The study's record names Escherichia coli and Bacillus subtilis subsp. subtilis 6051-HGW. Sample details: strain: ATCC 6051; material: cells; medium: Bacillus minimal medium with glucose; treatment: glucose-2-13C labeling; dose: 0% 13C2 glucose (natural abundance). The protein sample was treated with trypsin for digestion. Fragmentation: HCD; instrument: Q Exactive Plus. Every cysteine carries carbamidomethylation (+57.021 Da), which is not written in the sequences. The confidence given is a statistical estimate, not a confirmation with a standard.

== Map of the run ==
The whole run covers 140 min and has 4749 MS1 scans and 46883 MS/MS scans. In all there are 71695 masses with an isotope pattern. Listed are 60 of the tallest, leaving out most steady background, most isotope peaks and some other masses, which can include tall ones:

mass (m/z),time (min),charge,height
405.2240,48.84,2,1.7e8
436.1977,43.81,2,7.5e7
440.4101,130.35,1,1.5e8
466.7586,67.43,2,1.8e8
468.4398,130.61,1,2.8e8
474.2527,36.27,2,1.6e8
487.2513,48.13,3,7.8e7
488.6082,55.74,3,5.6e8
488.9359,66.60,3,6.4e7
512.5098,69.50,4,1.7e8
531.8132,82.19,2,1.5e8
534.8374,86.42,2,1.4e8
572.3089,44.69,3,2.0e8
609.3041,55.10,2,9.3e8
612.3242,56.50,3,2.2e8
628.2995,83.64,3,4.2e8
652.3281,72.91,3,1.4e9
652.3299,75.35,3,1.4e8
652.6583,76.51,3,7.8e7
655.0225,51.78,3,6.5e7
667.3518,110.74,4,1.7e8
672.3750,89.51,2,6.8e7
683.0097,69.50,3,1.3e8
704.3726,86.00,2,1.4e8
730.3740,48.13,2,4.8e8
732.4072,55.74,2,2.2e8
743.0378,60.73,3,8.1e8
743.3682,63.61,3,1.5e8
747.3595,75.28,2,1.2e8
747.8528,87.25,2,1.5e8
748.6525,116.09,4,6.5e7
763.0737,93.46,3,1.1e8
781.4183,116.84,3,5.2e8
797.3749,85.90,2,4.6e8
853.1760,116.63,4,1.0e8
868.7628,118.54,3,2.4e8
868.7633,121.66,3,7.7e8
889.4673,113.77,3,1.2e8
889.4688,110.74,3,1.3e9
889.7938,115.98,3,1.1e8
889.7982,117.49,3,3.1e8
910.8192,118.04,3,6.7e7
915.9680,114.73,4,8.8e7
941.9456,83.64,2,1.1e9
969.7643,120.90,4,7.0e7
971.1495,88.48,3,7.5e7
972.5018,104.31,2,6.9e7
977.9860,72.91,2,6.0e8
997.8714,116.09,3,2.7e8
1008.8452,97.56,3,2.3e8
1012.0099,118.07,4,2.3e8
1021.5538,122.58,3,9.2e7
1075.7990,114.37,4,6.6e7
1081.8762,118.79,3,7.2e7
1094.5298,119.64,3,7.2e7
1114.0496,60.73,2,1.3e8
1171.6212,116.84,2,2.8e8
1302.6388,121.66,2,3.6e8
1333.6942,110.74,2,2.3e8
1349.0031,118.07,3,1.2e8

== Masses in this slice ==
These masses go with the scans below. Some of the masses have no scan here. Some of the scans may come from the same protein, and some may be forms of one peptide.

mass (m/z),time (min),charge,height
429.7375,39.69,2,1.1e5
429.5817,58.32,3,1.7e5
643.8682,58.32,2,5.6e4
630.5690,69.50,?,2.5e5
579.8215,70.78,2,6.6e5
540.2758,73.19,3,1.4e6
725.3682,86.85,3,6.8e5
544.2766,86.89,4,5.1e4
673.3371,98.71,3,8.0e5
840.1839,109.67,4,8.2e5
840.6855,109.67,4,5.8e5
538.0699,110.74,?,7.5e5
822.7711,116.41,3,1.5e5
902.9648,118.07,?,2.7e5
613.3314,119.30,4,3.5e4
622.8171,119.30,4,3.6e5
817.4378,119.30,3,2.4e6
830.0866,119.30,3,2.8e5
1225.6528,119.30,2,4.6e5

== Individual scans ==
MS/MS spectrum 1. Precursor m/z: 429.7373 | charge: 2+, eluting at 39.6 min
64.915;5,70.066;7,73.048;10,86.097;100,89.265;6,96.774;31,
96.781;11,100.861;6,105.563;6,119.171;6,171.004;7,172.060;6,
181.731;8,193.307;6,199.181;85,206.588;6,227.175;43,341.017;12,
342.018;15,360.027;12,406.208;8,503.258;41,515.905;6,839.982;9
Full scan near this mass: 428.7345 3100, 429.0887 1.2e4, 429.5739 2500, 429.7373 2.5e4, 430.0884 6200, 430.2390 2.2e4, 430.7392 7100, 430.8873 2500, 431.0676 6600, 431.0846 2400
Leading candidate: LIEPSSGR - 90%
Source protein: Glycine betaine/carnitine/choline transport ATP-binding protein OpuCA (opuCA, O34992)
Peak assignments:
* 406.208 = y4
* 503.258 = y5
* 227.175 = b2
* 199.181 = a2
* 70.066 = P immonium
* 86.097 = L/I immonium

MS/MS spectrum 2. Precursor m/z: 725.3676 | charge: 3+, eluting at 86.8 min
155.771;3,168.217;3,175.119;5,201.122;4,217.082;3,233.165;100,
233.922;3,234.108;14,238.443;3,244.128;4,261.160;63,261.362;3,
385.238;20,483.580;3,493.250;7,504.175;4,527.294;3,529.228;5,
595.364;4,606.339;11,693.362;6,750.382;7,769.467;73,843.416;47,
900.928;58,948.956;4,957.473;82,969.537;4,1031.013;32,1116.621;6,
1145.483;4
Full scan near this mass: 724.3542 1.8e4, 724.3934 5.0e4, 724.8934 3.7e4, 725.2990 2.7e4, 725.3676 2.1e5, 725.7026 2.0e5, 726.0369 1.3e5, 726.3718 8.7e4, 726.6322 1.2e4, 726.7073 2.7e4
Leading candidate: IFIDGENIMEQDPVELRR - 90%
Source protein: Glycine betaine/carnitine/choline transport ATP-binding protein OpuCA (opuCA, O34992)
Peak assignments:
* 175.119 = y1
* 769.467 = y6
* 385.238 = y6++
* 693.362 = y11++
* 750.382 = y12++
* 843.416 = y14++
* 900.928 = y15++
* 957.473 = y16++
* 1031.013 = y17++
* 261.160 = b2
* 948.956 = y16-NH3++
* 233.165 = a2
* 504.175 = MEQD internal

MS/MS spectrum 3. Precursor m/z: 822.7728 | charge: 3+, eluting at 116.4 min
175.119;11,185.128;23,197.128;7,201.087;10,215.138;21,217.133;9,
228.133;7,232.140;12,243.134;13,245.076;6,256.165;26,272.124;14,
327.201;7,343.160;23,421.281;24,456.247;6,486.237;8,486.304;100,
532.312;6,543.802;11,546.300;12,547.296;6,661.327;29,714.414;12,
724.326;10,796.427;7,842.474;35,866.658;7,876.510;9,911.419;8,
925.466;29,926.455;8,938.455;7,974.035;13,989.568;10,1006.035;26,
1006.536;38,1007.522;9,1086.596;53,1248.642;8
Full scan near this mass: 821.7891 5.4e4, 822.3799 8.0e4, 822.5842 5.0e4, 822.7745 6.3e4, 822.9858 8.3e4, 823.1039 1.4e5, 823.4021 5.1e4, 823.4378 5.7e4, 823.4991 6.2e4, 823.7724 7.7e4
Leading candidate: ALAAEPPLILM[Oxidation]DEPFGALDPITR - 90%
Source protein: Glycine betaine/carnitine/choline transport ATP-binding protein OpuCA (opuCA, O34992) (or a close relative)
Peak assignments:
* 175.119 = y1
* 486.304 = y4
* 714.414 = y6
* 842.474 = y8
* 1086.596 = y10
* 543.802 = y10++
* 1006.035 = y18++
* 185.128 = b2
* 256.165 = b3
* 327.201 = b4
* 456.247 = b5
* 876.510 = b9
* 974.035 = y18-CH4SO++
* 197.128 = IT-H2O internal
* 201.087 = AE internal
* 215.138 = IT internal
* 245.076 = DE internal
* 272.124 = AAE internal
* 421.281 = PPLI internal
* 1006.536 = y18++ M+1

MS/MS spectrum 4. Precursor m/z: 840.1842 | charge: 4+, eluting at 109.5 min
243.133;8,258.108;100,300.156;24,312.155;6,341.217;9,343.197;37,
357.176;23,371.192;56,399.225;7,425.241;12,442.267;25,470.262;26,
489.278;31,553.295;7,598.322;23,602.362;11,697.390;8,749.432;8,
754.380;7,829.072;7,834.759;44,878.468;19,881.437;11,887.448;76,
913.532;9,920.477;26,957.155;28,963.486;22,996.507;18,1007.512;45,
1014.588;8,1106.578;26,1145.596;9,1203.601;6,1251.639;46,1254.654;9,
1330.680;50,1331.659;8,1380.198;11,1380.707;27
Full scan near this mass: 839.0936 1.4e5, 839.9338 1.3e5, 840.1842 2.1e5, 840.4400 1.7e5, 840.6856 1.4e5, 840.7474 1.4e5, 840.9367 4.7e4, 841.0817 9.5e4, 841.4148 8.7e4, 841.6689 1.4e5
Leading candidate: AGEIVQVGTPDEILRNPANEFVEEFIGKER isolated at M+1 - 90%
Source protein: Glycine betaine/carnitine/choline transport ATP-binding protein OpuCA (opuCA, O34992)
Peak assignments:
* 489.278 = y4
* 602.362 = y5
* 749.432 = y6
* 878.468 = y7
* 1007.512 = y8
* 1106.578 = y9
* 1145.596 = y19++
* 1251.639 = y21++
* 834.759 = y21+++
* 1330.680 = y23++
* 887.448 = y23+++
* 1380.198 = y24++
* 920.477 = y24+++
* 258.108 = b3
* 371.192 = b4
* 470.262 = b5
* 598.322 = b6
* 697.390 = b7
* 881.437 = y15-NH3++
* 343.197 = a4
* 442.267 = a5
* 243.133 = EI internal
* 300.156 = GEI internal
* 341.217 = IVQ internal
* 399.225 = GEIV internal
* 1380.707 = y24++ M+1

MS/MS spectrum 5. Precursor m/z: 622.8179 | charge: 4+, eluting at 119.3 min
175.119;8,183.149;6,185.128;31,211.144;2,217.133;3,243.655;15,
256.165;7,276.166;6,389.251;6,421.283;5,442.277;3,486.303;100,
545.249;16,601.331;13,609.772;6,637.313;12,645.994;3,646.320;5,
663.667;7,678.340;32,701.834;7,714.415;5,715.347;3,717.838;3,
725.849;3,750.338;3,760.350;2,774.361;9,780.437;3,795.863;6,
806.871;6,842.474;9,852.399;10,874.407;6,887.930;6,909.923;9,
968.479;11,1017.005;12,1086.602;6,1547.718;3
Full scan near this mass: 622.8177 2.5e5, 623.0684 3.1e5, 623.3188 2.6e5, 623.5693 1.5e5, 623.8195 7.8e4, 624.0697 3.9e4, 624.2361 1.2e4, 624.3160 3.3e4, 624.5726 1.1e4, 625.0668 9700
Against scan 3, the neutral mass is about 21.95 Da heavier. The peaks in common include that scan's b2, b3, y1, y4, y6, y8 and y10. Moved by the same mass, divided by the ion's charge: scan 3's y18++ to 1017.005.
Leading candidate: ALAAEPPLILMDEPFGALDPITR, carrying a calcium ion in place of two protons (+37.947 Da) at an undetermined site - 90%
Source protein: Glycine betaine/carnitine/choline transport ATP-binding protein OpuCA (opuCA, O34992) (or a close relative)
Peak assignments:
* 175.119 = y1
* 276.166 = y2
* 389.251 = y3
* 486.303 = y4
* 243.655 = y4++
* 601.331 = y5
* 714.415 = y6
* 842.474 = y8
* 1086.602 = y10
* 806.871 = y14++
* 968.479 = y17++
* 1017.005 = y18++
* 185.128 = b2
* 256.165 = b3
* 183.149 = PL-CO internal
* 211.144 = PL internal
* 421.283 = PPLI internal

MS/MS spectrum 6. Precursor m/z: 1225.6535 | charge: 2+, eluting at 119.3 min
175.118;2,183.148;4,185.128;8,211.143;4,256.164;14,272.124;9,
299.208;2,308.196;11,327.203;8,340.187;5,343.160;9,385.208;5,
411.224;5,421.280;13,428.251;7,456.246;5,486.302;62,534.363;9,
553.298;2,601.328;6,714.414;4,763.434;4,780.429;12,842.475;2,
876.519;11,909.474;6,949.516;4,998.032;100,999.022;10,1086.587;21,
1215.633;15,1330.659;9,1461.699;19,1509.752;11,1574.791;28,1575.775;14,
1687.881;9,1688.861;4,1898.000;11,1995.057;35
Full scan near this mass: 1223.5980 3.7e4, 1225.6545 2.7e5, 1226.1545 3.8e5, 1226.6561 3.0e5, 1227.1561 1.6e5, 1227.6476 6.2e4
Relative to scan 3, this peptide measures about 16.00 Da lighter. Shared peaks include that scan's b4, b5, b9, y1, y4, y6, y8 and y10. Shifted by that mass, divided by the ion's charge: that scan's y18++ to 998.032.
Leading candidate: ALAAEPPLILMDEPFGALDPITR - 99%
Source protein: Glycine betaine/carnitine/choline transport ATP-binding protein OpuCA (opuCA, O34992) (or a close relative)
Peak assignments:
* 175.118 = y1
* 486.302 = y4
* 601.328 = y5
* 714.414 = y6
* 842.475 = y8
* 1086.587 = y10
* 1215.633 = y11
* 1330.659 = y12
* 1461.699 = y13
* 1574.791 = y14
* 1687.881 = y15
* 1898.000 = y17
* 949.516 = y17++
* 1995.057 = y18
* 998.032 = y18++
* 185.128 = b2
* 256.164 = b3
* 327.203 = b4
* 456.246 = b5
* 553.298 = b6
* 763.434 = b8
* 876.519 = b9
* 299.208 = a4
* 428.251 = a5
* 183.148 = PL-CO internal
* 211.143 = PL internal
* 272.124 = AAE internal
* 308.196 = PPL internal
* 385.208 = LAAE internal
* 421.280 = PPLI internal
* 534.363 = PPLIL internal

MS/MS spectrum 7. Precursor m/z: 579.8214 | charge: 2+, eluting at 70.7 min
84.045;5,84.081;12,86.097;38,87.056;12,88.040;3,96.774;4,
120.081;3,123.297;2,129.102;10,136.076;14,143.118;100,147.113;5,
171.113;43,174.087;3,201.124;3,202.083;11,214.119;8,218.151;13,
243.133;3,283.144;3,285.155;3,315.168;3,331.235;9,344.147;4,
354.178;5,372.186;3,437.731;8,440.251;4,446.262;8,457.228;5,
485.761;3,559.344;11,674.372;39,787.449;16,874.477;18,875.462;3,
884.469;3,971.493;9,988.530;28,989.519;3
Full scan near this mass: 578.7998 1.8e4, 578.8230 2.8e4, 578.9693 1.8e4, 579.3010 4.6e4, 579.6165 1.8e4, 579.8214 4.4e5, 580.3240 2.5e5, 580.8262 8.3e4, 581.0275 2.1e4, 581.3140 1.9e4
Leading candidate: AVNSIDLDIAK - 99%
Source protein: Glycine betaine/carnitine/choline transport ATP-binding protein OpuCA (opuCA, O34992)
Peak assignments:
* 147.113 = y1
* 218.151 = y2
* 331.235 = y3
* 446.262 = y4
* 559.344 = y5
* 674.372 = y6
* 787.449 = y7
* 874.477 = y8
* 988.530 = y9
* 171.113 = b2
* 285.155 = b3
* 372.186 = b4
* 129.102 = y1-H2O
* 201.124 = y2-NH3
* 971.493 = y9-NH3
* 485.761 = y9-H2O++
* 354.178 = b4-H2O
* 143.118 = a2
* 174.087 = NS-CO internal
* 202.083 = NS internal
* 214.119 = VN internal
* 315.168 = NSI internal
* 344.147 = DLD internal
* 457.228 = IDLD internal
* 84.081 = K-NH3 immonium
* 86.097 = L/I immonium
* 87.056 = N immonium
* 88.040 = D immonium

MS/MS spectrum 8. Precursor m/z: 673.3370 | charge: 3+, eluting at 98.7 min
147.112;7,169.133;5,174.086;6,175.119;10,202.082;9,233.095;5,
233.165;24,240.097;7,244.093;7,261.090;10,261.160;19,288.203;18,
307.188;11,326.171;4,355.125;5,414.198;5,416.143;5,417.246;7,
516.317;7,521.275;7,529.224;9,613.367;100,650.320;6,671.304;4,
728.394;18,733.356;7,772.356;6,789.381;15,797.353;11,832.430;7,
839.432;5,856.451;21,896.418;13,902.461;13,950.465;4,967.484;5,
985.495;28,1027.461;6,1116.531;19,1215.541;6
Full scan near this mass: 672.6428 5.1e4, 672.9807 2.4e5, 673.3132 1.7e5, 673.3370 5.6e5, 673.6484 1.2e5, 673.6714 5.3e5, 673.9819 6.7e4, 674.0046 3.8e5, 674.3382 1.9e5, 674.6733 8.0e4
Against scan 2, this peptide measures about 156.09 Da lighter. Shared peaks include that scan's b2 and y1. Moved by the same mass, divided by the ion's charge: scan 2's y6 to 613.367 (y5 here), y6++ to 307.188 (y5++ here).
Leading candidate: IFIDGENIMEQDPVELR - 99%
Source protein: Glycine betaine/carnitine/choline transport ATP-binding protein OpuCA (opuCA, O34992)
Peak assignments:
* 175.119 = y1
* 288.203 = y2
* 417.246 = y3
* 516.317 = y4
* 613.367 = y5
* 307.188 = y5++
* 728.394 = y6
* 856.451 = y7
* 985.495 = y8
* 1116.531 = y9
* 261.160 = b2
* 789.381 = b7
* 902.461 = b8
* 839.432 = y7-NH3
* 967.484 = y8-H2O
* 772.356 = b7-NH3
* 233.165 = a2
* 233.095 = ME-CO internal
* 244.093 = EN internal
* 261.090 = ME internal
* 326.171 = PVE internal
* 414.198 = GENI internal
* 416.143 = DGEN internal
Likely co-fragmented peptide: NSSTIDALSTMVM[Oxidation]EGSMVK, charge 3, m/z 672.98; its peaks: y1 147.112, b2 202.082, y5 521.275, y6 650.320, y7 797.353, y8 896.418, y9 1027.461, y11 1215.541

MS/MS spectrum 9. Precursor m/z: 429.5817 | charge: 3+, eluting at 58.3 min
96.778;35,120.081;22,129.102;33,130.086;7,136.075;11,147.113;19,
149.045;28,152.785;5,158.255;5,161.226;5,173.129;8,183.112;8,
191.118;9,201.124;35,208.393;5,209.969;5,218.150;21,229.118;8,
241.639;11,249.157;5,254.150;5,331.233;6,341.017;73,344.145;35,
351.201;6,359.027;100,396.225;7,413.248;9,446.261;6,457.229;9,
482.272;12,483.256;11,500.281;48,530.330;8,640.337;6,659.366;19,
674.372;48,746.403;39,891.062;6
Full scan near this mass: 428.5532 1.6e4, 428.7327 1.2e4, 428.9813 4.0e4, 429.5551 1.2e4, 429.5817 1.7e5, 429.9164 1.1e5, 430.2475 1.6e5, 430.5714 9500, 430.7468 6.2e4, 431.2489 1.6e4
Compared with scan 7, the neutral mass is about 128.10 Da heavier. The peaks in common include scan 7's y1, y2, y3, y4 and y6. Shifted by that mass: that scan's b3 to 413.248 (b4 here), b4 to 500.281 (b5 here).
Leading candidate: KAVNSIDLDIAK - 99%
Source protein: Glycine betaine/carnitine/choline transport ATP-binding protein OpuCA (opuCA, O34992)
Peak assignments:
* 147.113 = y1
* 218.150 = y2
* 331.233 = y3
* 446.261 = y4
* 674.372 = y6
* 413.248 = b4
* 500.281 = b5
* 129.102 = y1-H2O
* 130.086 = y1-NH3
* 201.124 = y2-NH3
* 183.112 = b2-NH3
* 396.225 = b4-NH3
* 482.272 = b5-H2O
* 483.256 = b5-NH3
* 241.639 = b5-H2O++
* 344.145 = DLD internal
* 457.229 = IDLD internal

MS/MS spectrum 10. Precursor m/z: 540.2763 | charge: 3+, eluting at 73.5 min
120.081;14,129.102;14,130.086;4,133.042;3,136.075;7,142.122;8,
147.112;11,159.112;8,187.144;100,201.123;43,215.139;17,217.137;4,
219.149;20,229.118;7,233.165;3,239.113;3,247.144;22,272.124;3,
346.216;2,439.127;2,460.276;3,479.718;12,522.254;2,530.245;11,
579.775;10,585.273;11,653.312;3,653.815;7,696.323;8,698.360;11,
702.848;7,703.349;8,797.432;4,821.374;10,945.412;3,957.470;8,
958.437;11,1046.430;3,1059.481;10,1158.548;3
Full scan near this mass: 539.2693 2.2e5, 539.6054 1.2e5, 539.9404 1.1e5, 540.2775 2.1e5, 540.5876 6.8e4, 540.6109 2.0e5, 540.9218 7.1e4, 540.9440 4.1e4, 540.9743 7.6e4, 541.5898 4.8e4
Leading candidate: TIVFVTHDMDEAIK - 99%
Source protein: Glycine betaine/carnitine/choline transport ATP-binding protein OpuCA (opuCA, O34992) (or a close relative)
Peak assignments:
* 147.112 = y1
* 460.276 = y4
* 821.374 = y7
* 958.437 = y8
* 479.718 = y8++
* 1059.481 = y9
* 530.245 = y9++
* 1158.548 = y10
* 579.775 = y10++
* 653.312 = y11++
* 702.848 = y12++
* 215.139 = b2
* 129.102 = y1-H2O
* 130.086 = y1-NH3
* 187.144 = a2
* 201.123 = VT internal
* 219.149 = VF-CO internal
* 239.113 = TH internal
* 247.144 = VF internal
* 346.216 = VFV internal
* 120.081 = F immonium
* 703.349 = y12++ M+1

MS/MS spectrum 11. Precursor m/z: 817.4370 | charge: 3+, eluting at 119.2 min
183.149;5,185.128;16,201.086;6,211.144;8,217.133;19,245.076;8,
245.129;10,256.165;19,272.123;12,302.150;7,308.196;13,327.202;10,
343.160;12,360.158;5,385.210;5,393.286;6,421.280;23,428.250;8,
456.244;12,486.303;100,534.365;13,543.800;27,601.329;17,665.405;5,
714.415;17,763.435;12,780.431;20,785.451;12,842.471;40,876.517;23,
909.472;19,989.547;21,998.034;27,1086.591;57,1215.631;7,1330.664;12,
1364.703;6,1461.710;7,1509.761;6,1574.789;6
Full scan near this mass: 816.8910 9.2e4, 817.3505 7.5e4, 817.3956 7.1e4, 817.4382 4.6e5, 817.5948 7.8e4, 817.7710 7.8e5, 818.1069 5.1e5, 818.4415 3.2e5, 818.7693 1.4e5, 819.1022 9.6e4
Same neutral mass as scan 6, in a different charge state and at about the same time. Recurring here: that scan's y6, y8, y10, y11, y12, y13, y14 and y18++.
Leading candidate: ALAAEPPLILMDEPFGALDPITR - 99%
Source protein: Glycine betaine/carnitine/choline transport ATP-binding protein OpuCA (opuCA, O34992) (or a close relative)
Peak assignments:
* 486.303 = y4
* 601.329 = y5
* 714.415 = y6
* 785.451 = y7
* 842.471 = y8
* 989.547 = y9
* 1086.591 = y10
* 543.800 = y10++
* 1215.631 = y11
* 1330.664 = y12
* 1461.710 = y13
* 1574.789 = y14
* 998.034 = y18++
* 185.128 = b2
* 256.165 = b3
* 327.202 = b4
* 456.244 = b5
* 763.435 = b8
* 876.517 = b9
* 1364.703 = b13
* 428.250 = a5
* 183.149 = PL-CO internal
* 201.086 = AE internal
* 211.144 = PL internal
* 217.133 = PF-CO internal
* 245.076 = DE internal
* 245.129 = PF internal
* 272.123 = AAE internal
* 302.150 = PFG internal
* 308.196 = PPL internal
* 360.158 = LMD internal
* 385.210 = LAAE internal
* 421.280 = PPLI internal
* 534.365 = PPLIL internal
* 665.405 = PPLILM internal

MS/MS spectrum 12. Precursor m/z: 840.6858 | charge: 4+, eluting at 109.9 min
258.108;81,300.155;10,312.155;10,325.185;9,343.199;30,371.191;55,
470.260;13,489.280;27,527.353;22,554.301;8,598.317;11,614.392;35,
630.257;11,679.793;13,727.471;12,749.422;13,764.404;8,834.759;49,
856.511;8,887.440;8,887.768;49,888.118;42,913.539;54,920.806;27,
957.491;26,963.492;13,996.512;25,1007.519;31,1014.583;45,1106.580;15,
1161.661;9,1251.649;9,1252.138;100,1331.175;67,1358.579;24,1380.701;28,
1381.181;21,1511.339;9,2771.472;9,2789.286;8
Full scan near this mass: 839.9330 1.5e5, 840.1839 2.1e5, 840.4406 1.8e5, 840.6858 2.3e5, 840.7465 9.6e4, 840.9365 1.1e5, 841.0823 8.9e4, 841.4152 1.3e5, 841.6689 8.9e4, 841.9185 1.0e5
Leading candidate: AGEIVQVGTPDEILRNPAN[Deamidated]EFVEEFIGKER isolated at M+2 - 30% or AGEIVQVGTPDEILRN[Deamidated]PANEFVEEFIGKER isolated at M+2 - 30% or AGEIVQVGTPDEILRNPANEFVEEFIGKER isolated at M+3 - 30%
Source protein: Glycine betaine/carnitine/choline transport ATP-binding protein OpuCA (opuCA, O34992)
Peak assignments (top candidate):
* 489.280 = y4
* 749.422 = y6
* 1007.519 = y8
* 1106.580 = y9
* 764.404 = y19+++
* 1252.138 = y21++
* 1331.175 = y23++
* 887.768 = y23+++
* 1380.701 = y24++
* 920.806 = y24+++
* 963.492 = y25+++
* 996.512 = y26+++
* 258.108 = b3
* 371.191 = b4
* 470.260 = b5
* 598.317 = b6
* 343.199 = a4
* 300.155 = GEI internal

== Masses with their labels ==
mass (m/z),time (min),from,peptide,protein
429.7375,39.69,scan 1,LIEPSSGR,opuCA
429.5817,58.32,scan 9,KAVNSIDLDIAK,opuCA
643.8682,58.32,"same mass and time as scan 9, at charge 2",KAVNSIDLDIAK,opuCA
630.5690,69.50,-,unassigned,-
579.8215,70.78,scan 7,AVNSIDLDIAK,opuCA
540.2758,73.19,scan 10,TIVFVTHDMDEAIK,opuCA (or a close relative)
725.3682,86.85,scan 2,IFIDGENIMEQDPVELRR,opuCA
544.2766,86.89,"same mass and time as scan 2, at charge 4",IFIDGENIMEQDPVELRR,opuCA
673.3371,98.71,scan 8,IFIDGENIMEQDPVELR,opuCA
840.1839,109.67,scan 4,AGEIVQVGTPDEILRNPANEFVEEFIGKER isolated at M+1,opuCA
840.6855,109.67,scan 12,AGEIVQVGTPDEILRNPAN[Deamidated]EFVEEFIGKER isolated at M+2 (uncertain),opuCA
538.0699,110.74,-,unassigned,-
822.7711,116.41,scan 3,ALAAEPPLILM[Oxidation]DEPFGALDPITR,opuCA (or a close relative)
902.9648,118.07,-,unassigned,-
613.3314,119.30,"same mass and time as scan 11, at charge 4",ALAAEPPLILMDEPFGALDPITR,opuCA (or a close relative)
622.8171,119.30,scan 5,"ALAAEPPLILMDEPFGALDPITR and a calcium ion in place of two protons (+37.947 Da), position not fixed by the fragments",opuCA (or a close relative)
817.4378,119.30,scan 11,ALAAEPPLILMDEPFGALDPITR,opuCA (or a close relative)
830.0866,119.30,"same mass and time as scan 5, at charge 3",ALAAEPPLILMDEPFGALDPITR with a calcium ion in place of two protons (+37.947 Da) (unlocalised),opuCA (or a close relative)
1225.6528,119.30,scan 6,ALAAEPPLILMDEPFGALDPITR,opuCA (or a close relative)

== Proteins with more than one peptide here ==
- Scans 1, 2, 3, 4, 5, 6, 7, 8, 9, 10, 11 and 12: 8 peptides of Glycine betaine/carnitine/choline transport ATP-binding protein OpuCA (opuCA, O34992). These scans cover residues 16-27, 51-76, 149-171, 188-201 and 211-240 of its 380 residues. 2 of the peptides could also come from a close relative.